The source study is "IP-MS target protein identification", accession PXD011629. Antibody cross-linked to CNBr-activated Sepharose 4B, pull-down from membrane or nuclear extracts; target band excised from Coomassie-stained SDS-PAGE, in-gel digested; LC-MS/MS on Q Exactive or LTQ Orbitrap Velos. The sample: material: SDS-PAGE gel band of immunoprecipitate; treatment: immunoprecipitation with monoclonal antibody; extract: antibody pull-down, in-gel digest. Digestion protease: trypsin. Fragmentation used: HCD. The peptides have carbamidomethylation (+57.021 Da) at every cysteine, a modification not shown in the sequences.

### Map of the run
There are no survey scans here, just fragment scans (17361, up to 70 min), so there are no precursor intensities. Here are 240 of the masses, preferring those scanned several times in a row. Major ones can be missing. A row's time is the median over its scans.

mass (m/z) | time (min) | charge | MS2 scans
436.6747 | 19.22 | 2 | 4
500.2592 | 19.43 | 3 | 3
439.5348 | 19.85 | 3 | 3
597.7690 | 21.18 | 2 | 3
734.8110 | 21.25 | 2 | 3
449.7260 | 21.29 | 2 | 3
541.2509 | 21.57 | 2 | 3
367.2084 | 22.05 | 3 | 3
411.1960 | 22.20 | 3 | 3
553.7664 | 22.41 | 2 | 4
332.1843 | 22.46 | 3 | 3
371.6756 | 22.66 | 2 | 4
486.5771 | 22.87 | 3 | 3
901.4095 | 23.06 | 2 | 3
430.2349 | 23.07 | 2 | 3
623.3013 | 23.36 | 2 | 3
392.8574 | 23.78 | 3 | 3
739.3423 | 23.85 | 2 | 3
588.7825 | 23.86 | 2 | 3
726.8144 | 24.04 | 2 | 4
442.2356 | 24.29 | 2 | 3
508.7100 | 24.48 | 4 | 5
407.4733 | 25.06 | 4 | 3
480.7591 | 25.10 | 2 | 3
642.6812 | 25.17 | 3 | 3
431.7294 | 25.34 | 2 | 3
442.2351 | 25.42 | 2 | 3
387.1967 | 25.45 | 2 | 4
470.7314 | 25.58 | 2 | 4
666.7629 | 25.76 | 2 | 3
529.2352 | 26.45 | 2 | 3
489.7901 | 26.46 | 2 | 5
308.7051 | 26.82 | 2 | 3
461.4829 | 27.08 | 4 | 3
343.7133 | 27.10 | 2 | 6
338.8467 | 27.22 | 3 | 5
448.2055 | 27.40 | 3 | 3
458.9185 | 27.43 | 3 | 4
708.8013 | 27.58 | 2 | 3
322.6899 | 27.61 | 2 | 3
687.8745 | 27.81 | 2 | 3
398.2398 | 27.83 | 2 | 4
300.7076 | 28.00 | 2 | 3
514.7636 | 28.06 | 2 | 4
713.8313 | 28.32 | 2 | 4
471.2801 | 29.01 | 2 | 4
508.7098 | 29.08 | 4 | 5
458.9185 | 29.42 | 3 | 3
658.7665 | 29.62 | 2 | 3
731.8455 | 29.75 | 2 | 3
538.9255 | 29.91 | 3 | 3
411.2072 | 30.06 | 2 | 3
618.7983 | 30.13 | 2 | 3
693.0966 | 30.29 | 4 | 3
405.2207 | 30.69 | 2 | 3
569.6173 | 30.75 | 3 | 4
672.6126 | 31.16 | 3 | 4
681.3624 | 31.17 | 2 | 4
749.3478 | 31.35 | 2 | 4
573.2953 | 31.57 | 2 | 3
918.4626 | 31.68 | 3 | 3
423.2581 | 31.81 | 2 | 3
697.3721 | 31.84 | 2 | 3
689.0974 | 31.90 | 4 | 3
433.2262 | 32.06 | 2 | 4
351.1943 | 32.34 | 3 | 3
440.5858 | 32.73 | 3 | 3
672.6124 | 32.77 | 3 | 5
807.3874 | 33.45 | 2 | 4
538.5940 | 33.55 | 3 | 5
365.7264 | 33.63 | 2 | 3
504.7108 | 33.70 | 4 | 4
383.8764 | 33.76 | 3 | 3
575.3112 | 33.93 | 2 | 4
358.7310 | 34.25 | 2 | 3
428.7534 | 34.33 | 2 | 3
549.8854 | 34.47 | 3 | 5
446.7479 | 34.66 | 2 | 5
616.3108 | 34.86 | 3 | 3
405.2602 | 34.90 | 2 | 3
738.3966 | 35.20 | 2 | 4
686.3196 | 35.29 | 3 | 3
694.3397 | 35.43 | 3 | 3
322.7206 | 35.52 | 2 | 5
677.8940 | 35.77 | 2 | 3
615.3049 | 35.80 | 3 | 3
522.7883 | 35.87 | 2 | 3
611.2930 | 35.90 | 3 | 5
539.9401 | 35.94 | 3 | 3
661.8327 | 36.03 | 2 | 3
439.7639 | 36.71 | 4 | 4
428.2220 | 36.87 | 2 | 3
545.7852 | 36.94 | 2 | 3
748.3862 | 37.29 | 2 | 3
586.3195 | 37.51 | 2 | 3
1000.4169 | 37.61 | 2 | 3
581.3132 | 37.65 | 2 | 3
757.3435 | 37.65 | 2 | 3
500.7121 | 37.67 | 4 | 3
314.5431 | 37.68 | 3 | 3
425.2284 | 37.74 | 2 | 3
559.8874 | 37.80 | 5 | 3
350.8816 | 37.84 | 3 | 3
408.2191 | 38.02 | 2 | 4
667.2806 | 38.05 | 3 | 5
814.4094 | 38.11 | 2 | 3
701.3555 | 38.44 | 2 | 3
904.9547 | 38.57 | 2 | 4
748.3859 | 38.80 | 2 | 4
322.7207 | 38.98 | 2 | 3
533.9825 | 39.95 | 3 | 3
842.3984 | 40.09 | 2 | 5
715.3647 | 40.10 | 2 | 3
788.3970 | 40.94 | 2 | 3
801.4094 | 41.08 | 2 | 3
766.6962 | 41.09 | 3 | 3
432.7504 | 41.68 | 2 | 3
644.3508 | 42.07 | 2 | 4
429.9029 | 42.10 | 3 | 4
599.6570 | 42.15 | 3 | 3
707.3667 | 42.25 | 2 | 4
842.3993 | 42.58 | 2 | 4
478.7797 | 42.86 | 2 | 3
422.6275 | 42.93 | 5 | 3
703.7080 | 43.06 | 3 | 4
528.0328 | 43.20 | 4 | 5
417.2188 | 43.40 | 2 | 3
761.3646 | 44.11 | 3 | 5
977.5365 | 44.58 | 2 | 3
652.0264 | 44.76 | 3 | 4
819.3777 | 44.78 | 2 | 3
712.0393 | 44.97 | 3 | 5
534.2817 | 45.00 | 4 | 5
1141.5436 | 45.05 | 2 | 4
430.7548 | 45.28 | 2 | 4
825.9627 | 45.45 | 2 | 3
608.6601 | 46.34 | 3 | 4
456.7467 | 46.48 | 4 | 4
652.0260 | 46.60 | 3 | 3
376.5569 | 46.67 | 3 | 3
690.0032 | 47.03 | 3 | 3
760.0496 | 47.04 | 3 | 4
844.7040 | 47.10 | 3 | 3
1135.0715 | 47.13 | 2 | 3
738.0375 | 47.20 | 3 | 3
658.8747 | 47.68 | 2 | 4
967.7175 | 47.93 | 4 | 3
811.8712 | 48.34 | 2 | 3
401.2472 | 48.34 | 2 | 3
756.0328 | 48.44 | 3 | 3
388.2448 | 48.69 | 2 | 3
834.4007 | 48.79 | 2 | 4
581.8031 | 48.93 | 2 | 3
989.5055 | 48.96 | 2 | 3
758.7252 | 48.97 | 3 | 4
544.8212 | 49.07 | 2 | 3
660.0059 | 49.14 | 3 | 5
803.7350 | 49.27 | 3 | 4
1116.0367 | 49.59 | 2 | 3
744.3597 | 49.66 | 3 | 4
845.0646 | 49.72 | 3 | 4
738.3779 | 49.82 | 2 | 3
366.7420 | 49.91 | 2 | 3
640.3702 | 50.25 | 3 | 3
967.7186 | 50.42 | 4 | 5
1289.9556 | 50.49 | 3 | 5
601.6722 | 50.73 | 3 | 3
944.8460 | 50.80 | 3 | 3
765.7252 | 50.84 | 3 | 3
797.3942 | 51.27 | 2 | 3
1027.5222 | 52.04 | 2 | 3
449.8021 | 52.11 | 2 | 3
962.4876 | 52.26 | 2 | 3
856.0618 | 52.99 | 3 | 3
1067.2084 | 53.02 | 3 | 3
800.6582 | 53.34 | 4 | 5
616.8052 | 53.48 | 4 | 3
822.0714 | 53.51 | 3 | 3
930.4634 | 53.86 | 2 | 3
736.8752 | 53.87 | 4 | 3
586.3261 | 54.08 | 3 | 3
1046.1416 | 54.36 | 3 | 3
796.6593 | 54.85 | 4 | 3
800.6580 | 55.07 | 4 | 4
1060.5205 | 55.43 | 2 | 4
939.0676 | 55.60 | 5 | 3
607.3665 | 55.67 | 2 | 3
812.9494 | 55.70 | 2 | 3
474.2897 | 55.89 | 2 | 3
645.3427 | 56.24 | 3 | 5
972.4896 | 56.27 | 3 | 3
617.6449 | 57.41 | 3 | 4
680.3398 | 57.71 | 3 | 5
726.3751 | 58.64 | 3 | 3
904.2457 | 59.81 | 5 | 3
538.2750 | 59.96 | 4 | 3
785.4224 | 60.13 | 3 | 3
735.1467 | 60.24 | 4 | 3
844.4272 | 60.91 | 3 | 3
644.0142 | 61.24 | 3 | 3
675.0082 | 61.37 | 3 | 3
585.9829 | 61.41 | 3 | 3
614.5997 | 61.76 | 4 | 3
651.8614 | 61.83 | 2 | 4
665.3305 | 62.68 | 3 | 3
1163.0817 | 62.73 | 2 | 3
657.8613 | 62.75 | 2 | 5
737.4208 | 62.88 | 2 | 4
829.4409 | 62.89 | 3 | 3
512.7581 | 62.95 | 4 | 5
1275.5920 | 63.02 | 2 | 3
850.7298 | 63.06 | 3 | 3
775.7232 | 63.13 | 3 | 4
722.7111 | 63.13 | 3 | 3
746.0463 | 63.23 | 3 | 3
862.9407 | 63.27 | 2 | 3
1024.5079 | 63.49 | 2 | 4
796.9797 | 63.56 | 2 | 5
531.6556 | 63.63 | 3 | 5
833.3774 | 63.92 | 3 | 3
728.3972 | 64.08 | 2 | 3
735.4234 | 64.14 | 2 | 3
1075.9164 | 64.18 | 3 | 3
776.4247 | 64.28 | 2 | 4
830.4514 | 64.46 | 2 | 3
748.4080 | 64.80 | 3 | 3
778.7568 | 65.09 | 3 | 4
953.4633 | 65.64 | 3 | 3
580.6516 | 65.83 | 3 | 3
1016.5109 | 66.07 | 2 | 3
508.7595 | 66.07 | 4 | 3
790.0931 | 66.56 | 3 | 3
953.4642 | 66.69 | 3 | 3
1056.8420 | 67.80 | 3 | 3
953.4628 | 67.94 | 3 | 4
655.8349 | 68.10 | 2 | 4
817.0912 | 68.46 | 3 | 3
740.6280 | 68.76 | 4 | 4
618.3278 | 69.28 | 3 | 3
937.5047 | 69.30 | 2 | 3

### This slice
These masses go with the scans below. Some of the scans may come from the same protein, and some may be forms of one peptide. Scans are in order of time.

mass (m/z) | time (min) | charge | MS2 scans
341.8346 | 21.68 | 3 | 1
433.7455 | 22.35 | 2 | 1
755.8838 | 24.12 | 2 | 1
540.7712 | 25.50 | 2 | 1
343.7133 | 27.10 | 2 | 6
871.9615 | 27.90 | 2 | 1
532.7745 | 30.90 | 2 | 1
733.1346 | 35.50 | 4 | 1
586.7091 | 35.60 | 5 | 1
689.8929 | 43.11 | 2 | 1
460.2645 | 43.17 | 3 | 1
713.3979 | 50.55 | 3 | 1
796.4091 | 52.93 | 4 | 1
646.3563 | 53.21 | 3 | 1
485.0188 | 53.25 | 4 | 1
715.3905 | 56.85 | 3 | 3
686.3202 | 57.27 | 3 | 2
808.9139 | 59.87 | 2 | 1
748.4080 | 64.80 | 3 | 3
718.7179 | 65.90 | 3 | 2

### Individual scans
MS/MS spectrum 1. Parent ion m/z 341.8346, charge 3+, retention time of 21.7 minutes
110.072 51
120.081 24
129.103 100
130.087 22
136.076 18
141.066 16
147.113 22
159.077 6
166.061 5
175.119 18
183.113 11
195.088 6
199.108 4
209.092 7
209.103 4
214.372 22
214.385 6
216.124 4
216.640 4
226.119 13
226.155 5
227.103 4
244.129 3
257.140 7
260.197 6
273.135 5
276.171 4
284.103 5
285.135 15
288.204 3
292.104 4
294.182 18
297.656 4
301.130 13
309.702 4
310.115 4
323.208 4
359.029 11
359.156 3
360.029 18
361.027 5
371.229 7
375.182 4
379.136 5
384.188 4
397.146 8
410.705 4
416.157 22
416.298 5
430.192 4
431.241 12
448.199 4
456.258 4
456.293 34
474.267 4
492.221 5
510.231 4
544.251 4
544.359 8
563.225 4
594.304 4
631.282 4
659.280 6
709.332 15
Top candidate: ADKDYHFK
How sure: 0.99
Protein: Nucleophosmin (NPM1, P06748, Homo sapiens)
Peak labels: 129.103 (y1-H2O) | 110.072 (imm. H) | 120.081 (imm. F) | 147.113 (y1) | 130.087 (y1-NH3) | 416.157 (int. DYH) | 294.182 (y2) | 136.076 (imm. Y) | 709.332 (y5) | 431.241 (y3) | 159.077 (a2) | 430.192 (b4) | 276.171 (y2-H2O) | 544.251 (int. KDYH) | 216.124 (y3++) | 297.656 (y4++) | 594.304 (y4) | 448.199 (int. YHF) | 410.705 (y6-NH3++) | 563.225 (int. DYHF) | 359.156 (int. DKD)

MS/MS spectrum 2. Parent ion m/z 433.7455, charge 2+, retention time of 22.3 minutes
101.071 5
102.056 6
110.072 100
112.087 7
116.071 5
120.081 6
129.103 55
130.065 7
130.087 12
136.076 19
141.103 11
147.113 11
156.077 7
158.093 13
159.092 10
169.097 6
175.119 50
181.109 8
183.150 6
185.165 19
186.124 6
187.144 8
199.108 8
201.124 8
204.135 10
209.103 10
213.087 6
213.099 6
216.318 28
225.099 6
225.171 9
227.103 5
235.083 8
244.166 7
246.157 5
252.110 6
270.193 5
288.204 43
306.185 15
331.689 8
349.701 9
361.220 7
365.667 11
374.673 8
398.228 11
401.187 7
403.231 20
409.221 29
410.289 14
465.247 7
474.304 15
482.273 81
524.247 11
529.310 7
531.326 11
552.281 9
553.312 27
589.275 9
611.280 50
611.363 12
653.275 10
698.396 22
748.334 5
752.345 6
Top candidate: APSHLSVR
How sure: 0.99
Protein: Probable N-acetyltransferase 14 (NAT14, Q8WUY8, Homo sapiens)
Peak labels: 110.072 (imm. H) | 175.119 (y1) | 698.396 (y6) | 306.185 (y5++) | 474.304 (y4) | 158.093 (y1-NH3) | 611.363 (y5) | 141.103 (a2) | 398.228 (y7++) | 349.701 (y6++) | 361.220 (y3) | 112.087 (imm. R-NH3) | 169.097 (b2)

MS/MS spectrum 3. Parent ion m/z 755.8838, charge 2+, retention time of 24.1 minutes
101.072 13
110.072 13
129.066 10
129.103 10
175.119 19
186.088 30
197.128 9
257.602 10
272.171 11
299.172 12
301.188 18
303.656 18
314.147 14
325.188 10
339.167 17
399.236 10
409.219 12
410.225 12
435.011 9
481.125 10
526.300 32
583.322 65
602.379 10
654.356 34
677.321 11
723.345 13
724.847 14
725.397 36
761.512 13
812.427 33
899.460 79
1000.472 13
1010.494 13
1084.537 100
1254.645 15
Top candidate: GAQGLGQSSAAGPQGPK
How sure: 0.99
Protein: Zinc finger protein 92 homolog (ZFP92, A6NM28, Homo sapiens)
Peak labels: 1084.537 (y12) | 899.460 (y10) | 583.322 (y6) | 725.397 (y8) | 654.356 (y7) | 812.427 (y9) | 526.300 (y5) | 186.088 (int. QG) | 301.188 (y3) | 1254.645 (y14) | 314.147 (b4) | 1010.494 (y11-NH3) | 101.072 (a2) | 299.172 (int. QGL) | 409.219 (b5-H2O) | 129.103 (y1-H2O) | 129.066 (b2)

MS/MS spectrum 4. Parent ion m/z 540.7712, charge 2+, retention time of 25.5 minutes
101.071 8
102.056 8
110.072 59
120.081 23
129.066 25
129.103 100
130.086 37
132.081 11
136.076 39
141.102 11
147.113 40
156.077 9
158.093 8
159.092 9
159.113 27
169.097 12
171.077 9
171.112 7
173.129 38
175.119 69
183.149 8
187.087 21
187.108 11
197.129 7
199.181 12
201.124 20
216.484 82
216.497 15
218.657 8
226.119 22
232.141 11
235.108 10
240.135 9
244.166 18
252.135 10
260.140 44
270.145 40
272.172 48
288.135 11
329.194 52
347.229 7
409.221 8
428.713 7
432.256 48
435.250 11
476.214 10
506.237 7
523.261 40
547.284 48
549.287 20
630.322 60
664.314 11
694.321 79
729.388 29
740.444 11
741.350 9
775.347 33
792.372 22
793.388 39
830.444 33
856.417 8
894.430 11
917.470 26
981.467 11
Top candidate: VSTVM[+15.9949]DTVGR
How sure: 0.99
Protein: Complex I assembly factor ACAD9, mitochondrial (ACAD9, Q9H845, Homo sapiens)
Peak labels: 694.321 (y6) | 175.119 (y1) | 630.322 (y6-CH4SO) | 547.284 (y5) | 432.256 (y4) | 270.145 (b3-H2O) | 793.388 (y7) | 729.388 (y7-CH4SO) | 159.113 (a2) | 917.470 (y9-CH4SO) | 169.097 (b2-H2O) | 232.141 (y2) | 981.467 (y9) | 894.430 (y8) | 187.108 (b2) | 158.093 (y1-NH3)

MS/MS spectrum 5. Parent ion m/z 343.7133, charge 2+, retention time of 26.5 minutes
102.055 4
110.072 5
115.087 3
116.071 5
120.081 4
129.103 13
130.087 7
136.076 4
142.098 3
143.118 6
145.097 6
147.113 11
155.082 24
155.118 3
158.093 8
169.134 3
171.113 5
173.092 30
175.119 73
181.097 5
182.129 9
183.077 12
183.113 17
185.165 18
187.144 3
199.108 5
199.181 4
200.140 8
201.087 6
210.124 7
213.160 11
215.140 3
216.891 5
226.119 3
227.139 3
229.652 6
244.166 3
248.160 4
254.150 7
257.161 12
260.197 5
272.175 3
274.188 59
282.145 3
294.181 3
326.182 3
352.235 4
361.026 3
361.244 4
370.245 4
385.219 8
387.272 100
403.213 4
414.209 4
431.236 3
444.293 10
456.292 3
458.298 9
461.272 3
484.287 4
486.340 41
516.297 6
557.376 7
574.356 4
Top candidate: unassigned

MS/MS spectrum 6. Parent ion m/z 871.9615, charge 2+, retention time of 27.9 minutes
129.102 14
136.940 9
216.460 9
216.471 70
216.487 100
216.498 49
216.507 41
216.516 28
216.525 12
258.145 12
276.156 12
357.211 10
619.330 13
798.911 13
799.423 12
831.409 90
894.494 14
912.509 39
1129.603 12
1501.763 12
Top candidate: KIDQEGKIPDETLEK
How sure: 0.99
Protein: Complex I assembly factor ACAD9, mitochondrial (ACAD9, Q9H845, Homo sapiens)
Peak labels: 831.409 (y7) | 912.509 (b8) | 129.102 (y1-H2O) | 894.494 (b8-H2O) | 619.330 (y5) | 798.911 (b14++) | 258.145 (y2-H2O) | 799.423 (b7) | 1501.763 (y13) | 1129.603 (y10) | 276.156 (y2) | 357.211 (b3)

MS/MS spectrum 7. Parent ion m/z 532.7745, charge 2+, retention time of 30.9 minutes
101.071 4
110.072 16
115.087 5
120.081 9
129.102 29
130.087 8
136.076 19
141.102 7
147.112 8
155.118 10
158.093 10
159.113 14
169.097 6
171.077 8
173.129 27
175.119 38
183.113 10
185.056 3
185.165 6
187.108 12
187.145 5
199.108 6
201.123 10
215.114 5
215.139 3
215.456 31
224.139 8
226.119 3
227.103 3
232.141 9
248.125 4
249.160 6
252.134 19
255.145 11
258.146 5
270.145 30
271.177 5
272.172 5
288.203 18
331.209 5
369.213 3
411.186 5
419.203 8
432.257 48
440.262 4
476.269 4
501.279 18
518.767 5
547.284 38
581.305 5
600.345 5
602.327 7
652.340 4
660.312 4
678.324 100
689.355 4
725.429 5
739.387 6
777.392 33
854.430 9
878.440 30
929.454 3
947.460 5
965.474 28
Compared with scan 4, the neutral mass is about 15.99 Da lighter. The peaks in common include scan 4's b2, y1, y2, y4 and y5. Moved by the same mass: that scan's y6 to 678.324, y7 to 777.392, y8 to 878.440, y9 to 965.474.
Top candidate: VSTVMDTVGR
How sure: 0.99
Protein: Complex I assembly factor ACAD9, mitochondrial (ACAD9, Q9H845, Homo sapiens)
Peak labels: 678.324 (y6) | 432.257 (y4) | 547.284 (y5) | 175.119 (y1) | 777.392 (y7) | 270.145 (b3-H2O) | 878.440 (y8) | 965.474 (y9) | 173.129 (int. TV-CO) | 159.113 (a2) | 187.108 (b2) | 183.113 (int. TV-H2O) | 201.123 (int. TV) | 158.093 (y1-NH3) | 232.141 (y2) | 169.097 (b2-H2O) | 258.146 (int. TVG) | 331.209 (y3) | 947.460 (y9-H2O) | 215.114 (y2-NH3) | 660.312 (y6-H2O) | 369.213 (b4-H2O)

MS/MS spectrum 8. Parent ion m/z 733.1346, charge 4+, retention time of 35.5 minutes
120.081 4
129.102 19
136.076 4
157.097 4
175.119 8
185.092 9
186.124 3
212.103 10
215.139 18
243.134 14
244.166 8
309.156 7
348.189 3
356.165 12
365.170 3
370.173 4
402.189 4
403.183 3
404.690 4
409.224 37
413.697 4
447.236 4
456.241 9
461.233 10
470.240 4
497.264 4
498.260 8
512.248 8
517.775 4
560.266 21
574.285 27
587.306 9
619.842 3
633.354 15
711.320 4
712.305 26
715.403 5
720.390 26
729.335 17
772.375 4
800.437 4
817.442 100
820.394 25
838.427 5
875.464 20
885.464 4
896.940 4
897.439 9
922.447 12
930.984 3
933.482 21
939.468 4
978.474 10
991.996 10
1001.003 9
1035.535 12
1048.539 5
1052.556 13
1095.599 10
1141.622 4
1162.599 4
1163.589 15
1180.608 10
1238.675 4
Top candidate: QTFTHNPLLQPGKDNPPNIPSSSSKPK
How sure: 0.90
Protein: Mitochondrial inner membrane protein OXA1L (OXA1L, Q15070, Homo sapiens)
Peak labels: 817.442 (y8) | 409.224 (y8++) | 574.285 (int. PSSSSK) | 712.305 (b6-NH3) | 720.390 (y7) | 875.464 (y17++) | 129.102 (y1-H2O) | 729.335 (b6) | 633.354 (y6) | 1163.589 (b10-NH3) | 1052.556 (b9) | 356.165 (b6-H2O++) | 1035.535 (b9-NH3) | 922.447 (b8-NH3) | 991.996 (b18-NH3++) | 461.233 (b8-H2O++) | 1180.608 (b10) | 212.103 (b2-H2O) | 185.092 (int. PS) | 244.166 (y2) | 512.248 (int. PGKDN) | 309.156 (int. NPP) | 1048.539 (b19-NH3++) | 1238.675 (y12) | 939.468 (b8) | 517.775 (b9-H2O++) | 1141.622 (y11) | 470.240 (b8++) | 1162.599 (b10-H2O) | 157.097 (int. PS-CO) | 404.690 (b7-H2O++) | 711.320 (b6-H2O) | 413.697 (b7++) | 120.081 (imm. F) | 619.842 (y12++) | 365.170 (b6++) | 930.984 (y18-NH3++) | 186.124 (int. GK)

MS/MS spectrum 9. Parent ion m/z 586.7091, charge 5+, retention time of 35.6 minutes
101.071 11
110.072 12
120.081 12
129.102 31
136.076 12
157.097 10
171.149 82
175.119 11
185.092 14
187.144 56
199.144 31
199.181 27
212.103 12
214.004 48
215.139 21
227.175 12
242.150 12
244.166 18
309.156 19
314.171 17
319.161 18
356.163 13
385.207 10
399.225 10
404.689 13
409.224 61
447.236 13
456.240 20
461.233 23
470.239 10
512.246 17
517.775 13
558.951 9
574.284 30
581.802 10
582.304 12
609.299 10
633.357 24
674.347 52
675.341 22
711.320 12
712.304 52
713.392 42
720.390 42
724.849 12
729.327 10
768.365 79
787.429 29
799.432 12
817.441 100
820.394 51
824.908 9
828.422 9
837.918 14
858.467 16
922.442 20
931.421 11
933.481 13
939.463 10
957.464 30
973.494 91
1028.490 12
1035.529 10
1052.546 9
The same neutral mass as scan 8, in a different charge state and at about the same time. Shared peaks include that scan's b8, b8++, b9, y2, y6, y7, y8 and y8++.
Top candidate: QTFTHNPLLQPGKDNPPNIPSSSSKPK
How sure: 0.90
Protein: Mitochondrial inner membrane protein OXA1L (OXA1L, Q15070, Homo sapiens)
Peak labels: 817.441 (y8) | 409.224 (y8++) | 712.304 (b6-NH3) | 720.390 (y7) | 129.102 (y1-H2O) | 574.284 (int. PSSSSK) | 633.357 (y6) | 461.233 (b8-H2O++) | 922.442 (b8-NH3) | 309.156 (int. NPP) | 244.166 (y2) | 512.246 (int. PGKDN) | 837.918 (b15-NH3++) | 517.775 (b9-H2O++) | 356.163 (b6-H2O++) | 404.689 (b7-H2O++) | 582.304 (b10-H2O++ isotope) | 212.103 (b2-H2O) | 799.432 (y8-H2O) | 711.320 (b6-H2O) | 120.081 (imm. F) | 110.072 (imm. H) | 101.071 (a1) | 385.207 (int. IPSS) | 581.802 (b10-H2O++) | 609.299 (int. PGKDNP) | 729.327 (b6) | 470.239 (b8++) | 939.463 (b8) | 1035.529 (b9-NH3) | 1052.546 (b9)

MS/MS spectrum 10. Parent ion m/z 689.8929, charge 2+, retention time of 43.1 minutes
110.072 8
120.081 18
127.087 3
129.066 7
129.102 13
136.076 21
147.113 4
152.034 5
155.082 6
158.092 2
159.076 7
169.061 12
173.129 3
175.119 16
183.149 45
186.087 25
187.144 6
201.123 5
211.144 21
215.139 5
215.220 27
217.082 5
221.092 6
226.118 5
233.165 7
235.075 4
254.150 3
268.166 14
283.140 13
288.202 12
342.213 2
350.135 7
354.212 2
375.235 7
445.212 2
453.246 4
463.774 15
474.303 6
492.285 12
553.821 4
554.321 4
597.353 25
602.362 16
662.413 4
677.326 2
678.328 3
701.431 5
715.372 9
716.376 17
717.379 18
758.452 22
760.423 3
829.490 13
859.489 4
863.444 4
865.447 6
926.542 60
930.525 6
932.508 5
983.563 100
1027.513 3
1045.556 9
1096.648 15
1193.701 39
Top candidate: GQPLGPAGVQVSLR
How sure: 0.99
Protein: BOS complex subunit NOMO2 (NOMO2, Q5JPE7, Homo sapiens) (or a close relative)
Peak labels: 983.563 (y10) | 926.542 (y9) | 183.149 (int. PL-CO) | 1193.701 (y12) | 597.353 (y12++) | 186.087 (b2) | 758.452 (y7) | 211.144 (int. PL) | 602.362 (y5) | 175.119 (y1) | 463.774 (y9++) | 1096.648 (y11) | 268.166 (int. PLG) | 829.490 (y8) | 283.140 (b3) | 288.202 (y2) | 169.061 (b2-NH3) | 492.285 (y10++) | 129.066 (int. AG) | 375.235 (y3) | 155.082 (int. GP) | 474.303 (y4) | 226.118 (int. QP) | 701.431 (y6) | 201.123 (int. SL) | 453.246 (b5) | 173.129 (int. SL-CO) | 127.087 (int. GP-CO) | 158.092 (a2)

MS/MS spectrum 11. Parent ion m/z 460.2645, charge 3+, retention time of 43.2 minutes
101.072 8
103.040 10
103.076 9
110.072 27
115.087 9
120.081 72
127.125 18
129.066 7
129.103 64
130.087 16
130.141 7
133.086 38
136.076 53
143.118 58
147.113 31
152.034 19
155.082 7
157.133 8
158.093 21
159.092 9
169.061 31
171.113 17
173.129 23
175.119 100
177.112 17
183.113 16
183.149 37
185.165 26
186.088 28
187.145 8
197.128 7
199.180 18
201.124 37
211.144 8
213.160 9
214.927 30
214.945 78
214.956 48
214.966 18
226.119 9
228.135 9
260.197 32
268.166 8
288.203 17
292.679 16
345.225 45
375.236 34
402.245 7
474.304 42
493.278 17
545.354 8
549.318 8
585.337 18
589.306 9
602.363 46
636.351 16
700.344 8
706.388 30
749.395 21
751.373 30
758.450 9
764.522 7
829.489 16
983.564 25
The same neutral mass as scan 10, at another charge and at about the same time. The peaks in common include that scan's y1, y2, y3, y4, y5, y7, y8 and y10.
Top candidate: GQPLGPAGVQVSLR
How sure: 0.99
Protein: BOS complex subunit NOMO2 (NOMO2, Q5JPE7, Homo sapiens) (or a close relative)
Peak labels: 175.119 (y1) | 602.363 (y5) | 474.304 (y4) | 375.236 (y3) | 169.061 (b2-NH3) | 186.088 (b2) | 983.564 (y10) | 158.093 (a2) | 585.337 (y5-NH3) | 493.278 (int. PLGPAG) | 288.203 (y2) | 829.489 (y8) | 292.679 (y5-H2O++) | 228.135 (int. AGV) | 758.450 (y7) | 226.119 (int. GPA) | 268.166 (int. PLG) | 101.072 (imm. Q)

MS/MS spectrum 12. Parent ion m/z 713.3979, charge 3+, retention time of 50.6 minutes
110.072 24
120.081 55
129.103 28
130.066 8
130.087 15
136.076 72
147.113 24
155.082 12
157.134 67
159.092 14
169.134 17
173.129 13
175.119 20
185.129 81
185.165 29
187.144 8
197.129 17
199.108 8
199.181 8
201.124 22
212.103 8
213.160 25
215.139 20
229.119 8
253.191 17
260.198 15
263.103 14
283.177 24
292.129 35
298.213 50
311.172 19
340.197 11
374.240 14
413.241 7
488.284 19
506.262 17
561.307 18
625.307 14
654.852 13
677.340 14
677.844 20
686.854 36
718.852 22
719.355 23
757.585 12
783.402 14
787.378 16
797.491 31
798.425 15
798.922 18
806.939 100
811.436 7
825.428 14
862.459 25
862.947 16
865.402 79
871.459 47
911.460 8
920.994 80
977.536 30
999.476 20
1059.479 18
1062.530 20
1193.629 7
Top candidate: ALIVEPSRELAEQTLNNIK
How sure: 0.99
Protein: ATP-dependent RNA helicase DDX1 (DDX1, Q92499, Homo sapiens)
Peak labels: 806.939 (y14++) | 185.129 (b2) | 920.994 (y16++) | 157.134 (a2) | 298.213 (b3) | 871.459 (y15++) | 977.536 (y17++) | 129.103 (y1-H2O) | 862.459 (y15-H2O++) | 147.113 (y1) | 488.284 (y4) | 798.922 (y14-NH3++ isotope) | 862.947 (y15-NH3++) | 260.198 (y2) | 130.087 (y1-NH3) | 798.425 (y14-NH3++) | 374.240 (y3)

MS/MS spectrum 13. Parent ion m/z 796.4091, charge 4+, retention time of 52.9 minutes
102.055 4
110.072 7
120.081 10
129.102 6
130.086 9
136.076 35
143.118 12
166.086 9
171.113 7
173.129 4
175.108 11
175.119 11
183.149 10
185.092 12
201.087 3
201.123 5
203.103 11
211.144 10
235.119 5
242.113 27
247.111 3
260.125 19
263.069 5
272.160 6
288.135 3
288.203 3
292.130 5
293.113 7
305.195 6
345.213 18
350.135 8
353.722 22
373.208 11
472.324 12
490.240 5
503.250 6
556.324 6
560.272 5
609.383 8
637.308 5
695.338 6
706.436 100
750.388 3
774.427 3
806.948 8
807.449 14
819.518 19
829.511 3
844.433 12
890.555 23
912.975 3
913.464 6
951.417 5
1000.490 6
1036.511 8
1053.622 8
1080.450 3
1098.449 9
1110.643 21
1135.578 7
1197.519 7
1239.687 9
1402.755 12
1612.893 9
Top candidate: unidentified

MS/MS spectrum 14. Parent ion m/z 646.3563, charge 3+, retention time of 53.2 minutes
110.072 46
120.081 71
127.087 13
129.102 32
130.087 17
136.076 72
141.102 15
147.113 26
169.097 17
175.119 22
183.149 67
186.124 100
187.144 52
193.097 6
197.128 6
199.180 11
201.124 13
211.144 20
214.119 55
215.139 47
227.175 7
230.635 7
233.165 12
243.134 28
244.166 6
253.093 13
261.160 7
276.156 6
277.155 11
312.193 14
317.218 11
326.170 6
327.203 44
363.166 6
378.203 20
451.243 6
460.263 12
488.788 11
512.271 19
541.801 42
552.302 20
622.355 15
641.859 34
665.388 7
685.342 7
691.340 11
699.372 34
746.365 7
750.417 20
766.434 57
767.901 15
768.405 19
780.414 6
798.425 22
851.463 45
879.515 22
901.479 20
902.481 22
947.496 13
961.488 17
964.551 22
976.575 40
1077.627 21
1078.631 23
Top candidate: KHSQFIGYPITLYIEK
How sure: 0.30
Close rivals: KHSQFIGYPITLYLEK (prob. 0.30); KHSQFLGYPITLYLEK (prob. 0.30)
Protein: Heat shock protein HSP 90-beta (HSP90AB1, P08238, Homo sapiens) (or a close relative)
Peak labels, taking the likeliest candidate: 136.076 (imm. Y) | 120.081 (imm. F) | 766.434 (y6) | 110.072 (imm. H) | 976.575 (y8) | 129.102 (y1-H2O) | 147.113 (y1) | 798.425 (b7) | 879.515 (y7) | 552.302 (y4) | 378.203 (int. TLY) | 130.087 (y1-NH3) | 961.488 (b8) | 312.193 (int. PIT) | 488.788 (y8++) | 665.388 (y5) | 363.166 (int. SQF) | 276.156 (y2) | 780.414 (b7-H2O)
Probably mixed in: NVLLTGATGFLGK/2 at m/z 645.87, with 214.119 (b2) | 317.218 (y3) | 327.203 (b3) | 622.355 (y6) | 750.417 (y8) | 851.463 (y9) | 964.551 (y10) | 1077.627 (y11)

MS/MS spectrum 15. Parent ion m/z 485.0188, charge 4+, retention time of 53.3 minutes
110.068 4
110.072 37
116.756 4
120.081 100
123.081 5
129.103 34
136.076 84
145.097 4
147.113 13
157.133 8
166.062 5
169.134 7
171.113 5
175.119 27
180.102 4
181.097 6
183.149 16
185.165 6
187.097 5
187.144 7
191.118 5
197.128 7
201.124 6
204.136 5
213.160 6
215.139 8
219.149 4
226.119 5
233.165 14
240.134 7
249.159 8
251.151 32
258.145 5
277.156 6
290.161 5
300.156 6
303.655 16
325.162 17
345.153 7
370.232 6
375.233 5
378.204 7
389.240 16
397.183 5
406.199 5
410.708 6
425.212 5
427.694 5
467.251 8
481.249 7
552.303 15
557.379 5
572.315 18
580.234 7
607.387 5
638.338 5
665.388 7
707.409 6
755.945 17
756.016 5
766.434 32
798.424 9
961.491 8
Top candidate: KHSQFIGYPITLYIEK
How sure: 0.35
Close rivals: KHSQFIGYPITLYLEK (prob. 0.30); KHSQFLGYPITLYLEK (prob. 0.30)
Protein: Heat shock protein HSP 90-beta (HSP90AB1, P08238, Homo sapiens) (or a close relative)
Peak labels, taking the likeliest candidate: 120.081 (imm. F) | 136.076 (imm. Y) | 110.072 (imm. H) | 129.103 (y1-H2O) | 766.434 (y6) | 389.240 (y3) | 552.303 (y4) | 147.113 (y1) | 798.424 (b7) | 249.159 (int. LY-CO) | 961.491 (b8) | 215.139 (int. IT) | 665.388 (y5) | 481.249 (b4) | 197.128 (int. IT-H2O) | 187.144 (int. IT-CO) | 378.204 (int. TLY) | 277.156 (int. LY) | 406.199 (int. YIE) | 171.113 (int. IG) | 258.145 (y2-H2O)

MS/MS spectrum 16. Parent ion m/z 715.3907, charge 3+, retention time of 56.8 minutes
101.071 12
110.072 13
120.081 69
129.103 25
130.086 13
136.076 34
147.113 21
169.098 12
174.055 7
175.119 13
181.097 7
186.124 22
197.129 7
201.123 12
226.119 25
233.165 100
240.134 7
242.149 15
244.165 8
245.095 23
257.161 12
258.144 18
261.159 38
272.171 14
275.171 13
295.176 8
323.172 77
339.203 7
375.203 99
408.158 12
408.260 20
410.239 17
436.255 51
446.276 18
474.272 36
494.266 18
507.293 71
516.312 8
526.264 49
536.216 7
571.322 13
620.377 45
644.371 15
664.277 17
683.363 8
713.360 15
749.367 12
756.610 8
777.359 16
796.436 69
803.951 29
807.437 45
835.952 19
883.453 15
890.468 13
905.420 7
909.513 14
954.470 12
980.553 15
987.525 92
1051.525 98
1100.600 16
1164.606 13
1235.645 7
Top candidate: FINVPPQIALPM[+15.9949]YQQLQK
How sure: 0.99
Protein: BRCA2 and CDKN1A-interacting protein (BCCIP, Q9P287, Homo sapiens)
Peak labels: 233.165 (a2) | 375.203 (b3) | 1051.525 (y8) | 987.525 (y8-CH4SO) | 323.172 (int. PPQ) | 507.293 (int. PPQIA) | 120.081 (imm. F) | 796.436 (b7) | 436.255 (int. PPQI) | 526.264 (y8++) | 620.377 (int. PPQIAL) | 807.437 (y6) | 261.159 (b2) | 474.272 (b4) | 136.076 (imm. Y) | 803.951 (y14-CH4SO++) | 226.119 (int. PQ) | 129.103 (y1-H2O) | 245.095 (int. PM[+15.9949]) | 147.113 (y1) | 835.952 (y14++) | 446.276 (a4) | 258.144 (y2-NH3) | 494.266 (y8-CH4SO++) | 410.239 (int. PQIA) | 664.277 (int. PM[+15.9949]YQQ) | 777.359 (int. PM[+15.9949]YQQL) | 980.553 (b9) | 644.371 (y5) | 242.149 (int. QI) | 909.513 (b8) | 1164.606 (y9) | 890.468 (y7-CH4SO) | 571.322 (b5) | 130.086 (y1-NH3) | 275.171 (y2) | 257.161 (y2-H2O) | 954.470 (y7) | 101.071 (imm. Q) | 408.158 (int. PM[+15.9949]Y) | 516.312 (y4) | 197.129 (int. VP) | 1235.645 (y10) | 536.216 (int. PM[+15.9949]YQ) | 339.203 (int. PQI)

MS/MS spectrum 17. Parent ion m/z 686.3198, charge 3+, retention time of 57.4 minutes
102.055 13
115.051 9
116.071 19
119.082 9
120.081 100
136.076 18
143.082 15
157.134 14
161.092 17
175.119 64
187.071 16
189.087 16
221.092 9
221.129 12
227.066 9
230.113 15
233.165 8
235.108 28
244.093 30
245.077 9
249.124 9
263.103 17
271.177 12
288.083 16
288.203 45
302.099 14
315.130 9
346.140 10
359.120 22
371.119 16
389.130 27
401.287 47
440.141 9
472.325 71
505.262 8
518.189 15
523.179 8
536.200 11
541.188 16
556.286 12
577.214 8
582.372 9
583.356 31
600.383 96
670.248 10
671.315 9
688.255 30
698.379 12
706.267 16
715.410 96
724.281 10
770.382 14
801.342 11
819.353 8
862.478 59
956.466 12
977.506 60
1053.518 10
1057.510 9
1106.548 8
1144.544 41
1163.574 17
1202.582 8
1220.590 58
Top candidate: no peptide assigned

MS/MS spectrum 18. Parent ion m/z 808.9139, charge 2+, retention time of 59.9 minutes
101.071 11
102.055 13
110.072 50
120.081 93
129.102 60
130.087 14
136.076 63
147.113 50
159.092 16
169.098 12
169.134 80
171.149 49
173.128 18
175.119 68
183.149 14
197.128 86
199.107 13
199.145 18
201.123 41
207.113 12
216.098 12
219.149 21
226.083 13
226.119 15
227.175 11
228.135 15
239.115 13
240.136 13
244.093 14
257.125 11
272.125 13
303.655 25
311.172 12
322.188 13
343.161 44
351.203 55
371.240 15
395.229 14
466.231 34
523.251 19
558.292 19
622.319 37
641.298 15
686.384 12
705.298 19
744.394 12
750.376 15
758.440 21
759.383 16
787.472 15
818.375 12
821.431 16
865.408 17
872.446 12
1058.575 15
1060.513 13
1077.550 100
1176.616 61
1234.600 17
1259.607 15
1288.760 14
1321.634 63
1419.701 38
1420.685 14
Top candidate: VPVSFEDVSVYFTK
How sure: 0.99
Protein: Zinc finger protein 92 homolog (ZFP92, A6NM28, Homo sapiens)
Peak labels: 120.081 (imm. F) | 197.128 (b2) | 169.134 (a2) | 1321.634 (y11) | 136.076 (imm. Y) | 129.102 (y1-H2O) | 147.113 (y1) | 558.292 (y4) | 1234.600 (y10) | 759.383 (y13++) | 750.376 (y13-H2O++) | 130.087 (y1-NH3) | 395.229 (y3) | 102.055 (imm. E) | 744.394 (y6)

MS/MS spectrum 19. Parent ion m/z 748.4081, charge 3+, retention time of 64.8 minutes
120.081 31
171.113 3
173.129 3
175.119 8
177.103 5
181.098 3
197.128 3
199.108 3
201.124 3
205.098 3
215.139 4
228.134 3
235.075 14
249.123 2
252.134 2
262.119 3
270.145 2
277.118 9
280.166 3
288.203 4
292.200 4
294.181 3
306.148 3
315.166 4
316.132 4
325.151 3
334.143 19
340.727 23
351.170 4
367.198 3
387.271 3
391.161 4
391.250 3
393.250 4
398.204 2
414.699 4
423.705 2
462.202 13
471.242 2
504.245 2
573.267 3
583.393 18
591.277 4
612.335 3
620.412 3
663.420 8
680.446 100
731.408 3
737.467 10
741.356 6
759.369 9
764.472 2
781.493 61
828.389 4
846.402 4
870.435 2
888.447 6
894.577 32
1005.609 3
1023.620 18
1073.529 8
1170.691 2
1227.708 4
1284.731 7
Top candidate: M[+15.9949]SVQPTVSLGGFEITPPVVLR
How sure: 0.99
Protein: Nucleophosmin (NPM1, P06748, Homo sapiens)
Peak labels: 680.446 (y6) | 781.493 (y7) | 894.577 (y8) | 120.081 (imm. F) | 340.727 (y6++) | 334.143 (b3) | 1023.620 (y9) | 583.393 (y5) | 235.075 (b2) | 462.202 (b4) | 277.118 (int. FE) | 759.369 (b7) | 175.119 (y1) | 1073.529 (b11) | 663.420 (y6-NH3) | 1284.731 (y12) | 741.356 (b7-H2O) | 177.103 (int. GF-CO) | 393.250 (int. PPVV) | 316.132 (b3-H2O) | 846.402 (b8) | 315.166 (int. SVQ) | 215.139 (int. IT) | 288.203 (y2) | 292.200 (y5++) | 1227.708 (y11) | 828.389 (b8-H2O) | 391.161 (int. GGFE) | 387.271 (y3) | 171.113 (int. LG) | 181.098 (int. PT-H2O) | 205.098 (int. GF) | 197.128 (int. PV) | 228.134 (int. VQ) | 199.108 (int. PT) | 1005.609 (y9-H2O) | 391.250 (y7++) | 262.119 (int. GGF) | 306.148 (a3) | 201.124 (int. TV) | 294.181 (int. PPV) | 173.129 (int. TV-CO) | 764.472 (y7-NH3) | 1170.691 (y10) | 270.145 (b3-CH4SO) | 398.204 (b4-CH4SO) | 249.123 (int. FE-CO)

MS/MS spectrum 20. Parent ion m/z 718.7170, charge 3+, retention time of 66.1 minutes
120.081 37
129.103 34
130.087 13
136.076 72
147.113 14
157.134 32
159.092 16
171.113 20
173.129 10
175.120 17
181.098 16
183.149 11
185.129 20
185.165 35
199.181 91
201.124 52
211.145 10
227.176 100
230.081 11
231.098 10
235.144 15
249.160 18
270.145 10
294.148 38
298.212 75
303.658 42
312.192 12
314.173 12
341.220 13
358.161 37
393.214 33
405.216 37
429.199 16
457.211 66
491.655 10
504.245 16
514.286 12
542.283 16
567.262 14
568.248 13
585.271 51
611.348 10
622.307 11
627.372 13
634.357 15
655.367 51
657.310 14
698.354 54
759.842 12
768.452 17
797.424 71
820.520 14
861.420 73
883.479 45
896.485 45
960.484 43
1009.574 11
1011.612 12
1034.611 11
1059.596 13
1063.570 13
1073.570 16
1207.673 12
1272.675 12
Top candidate: LLAIEDIDPTLVYIQYM[+15.9949]K
How sure: 0.99
Protein: Cleavage stimulation factor subunit 3 (CSTF3, Q12996, Homo sapiens)
Peak labels: 227.176 (b2) | 199.181 (a2) | 298.212 (b3) | 861.420 (y6) | 136.076 (imm. Y) | 797.424 (y6-CH4SO) | 457.211 (y3) | 698.354 (y5) | 655.367 (b6) | 585.271 (y4) | 883.479 (b8) | 896.485 (y7-CH4SO) | 960.484 (y7) | 294.148 (y2) | 405.216 (int. YIQ) | 358.161 (int. IED) | 129.103 (y1-H2O) | 393.214 (y3-CH4SO) | 157.134 (int. LA-CO) | 185.129 (int. LA) | 768.452 (b7) | 429.199 (int. AIED) | 1073.570 (y8) | 634.357 (y5-CH4SO) | 567.262 (y4-H2O) | 147.113 (y1) | 568.248 (y4-NH3) | 130.087 (y1-NH3) | 627.372 (a6) | 1063.570 (b10-H2O) | 314.173 (int. AIE) | 312.192 (int. PTL) | 1207.673 (y10-CH4SO) | 1009.574 (y8-CH4SO)

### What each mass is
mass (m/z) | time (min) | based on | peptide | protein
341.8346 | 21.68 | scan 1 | ADKDYHFK | NPM1
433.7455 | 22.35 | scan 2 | APSHLSVR | NAT14
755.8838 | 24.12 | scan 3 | GAQGLGQSSAAGPQGPK | ZFP92
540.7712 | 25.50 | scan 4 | VSTVM[+15.9949]DTVGR | ACAD9
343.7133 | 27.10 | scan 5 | no label | -
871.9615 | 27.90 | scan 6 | KIDQEGKIPDETLEK | ACAD9
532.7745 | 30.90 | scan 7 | VSTVMDTVGR | ACAD9
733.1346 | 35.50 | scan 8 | QTFTHNPLLQPGKDNPPNIPSSSSKPK | OXA1L
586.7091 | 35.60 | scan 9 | QTFTHNPLLQPGKDNPPNIPSSSSKPK | OXA1L
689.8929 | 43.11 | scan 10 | GQPLGPAGVQVSLR | NOMO2 (or a close relative)
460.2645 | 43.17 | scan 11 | GQPLGPAGVQVSLR | NOMO2 (or a close relative)
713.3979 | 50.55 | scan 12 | ALIVEPSRELAEQTLNNIK | DDX1
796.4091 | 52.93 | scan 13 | no label | -
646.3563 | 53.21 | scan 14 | KHSQFIGYPITLYIEK (I or L uncertain) | HSP90AB1 (or a close relative)
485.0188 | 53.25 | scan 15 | KHSQFIGYPITLYIEK (I or L uncertain) | HSP90AB1 (or a close relative)
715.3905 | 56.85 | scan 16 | FINVPPQIALPM[+15.9949]YQQLQK | BCCIP
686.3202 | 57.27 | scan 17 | no label | -
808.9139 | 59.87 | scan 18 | VPVSFEDVSVYFTK | ZFP92
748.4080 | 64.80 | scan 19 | M[+15.9949]SVQPTVSLGGFEITPPVVLR | NPM1
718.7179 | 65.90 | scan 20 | LLAIEDIDPTLVYIQYM[+15.9949]K | CSTF3

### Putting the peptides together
- Scans 1 and 19: 2 peptides of Nucleophosmin (NPM1, P06748, Homo sapiens). These scans cover residues 25-32 and 81-101 of its 294 residues.
- Scans 3 and 18: 2 peptides of Zinc finger protein 92 homolog (ZFP92, A6NM28, Homo sapiens). These scans cover residues 12-25 and 130-146 of its 416 residues.
- Scans 4, 6 and 7: 2 peptides of Complex I assembly factor ACAD9, mitochondrial (ACAD9, Q9H845, Homo sapiens). These scans cover residues 86-100 and 460-469 of its 621 residues.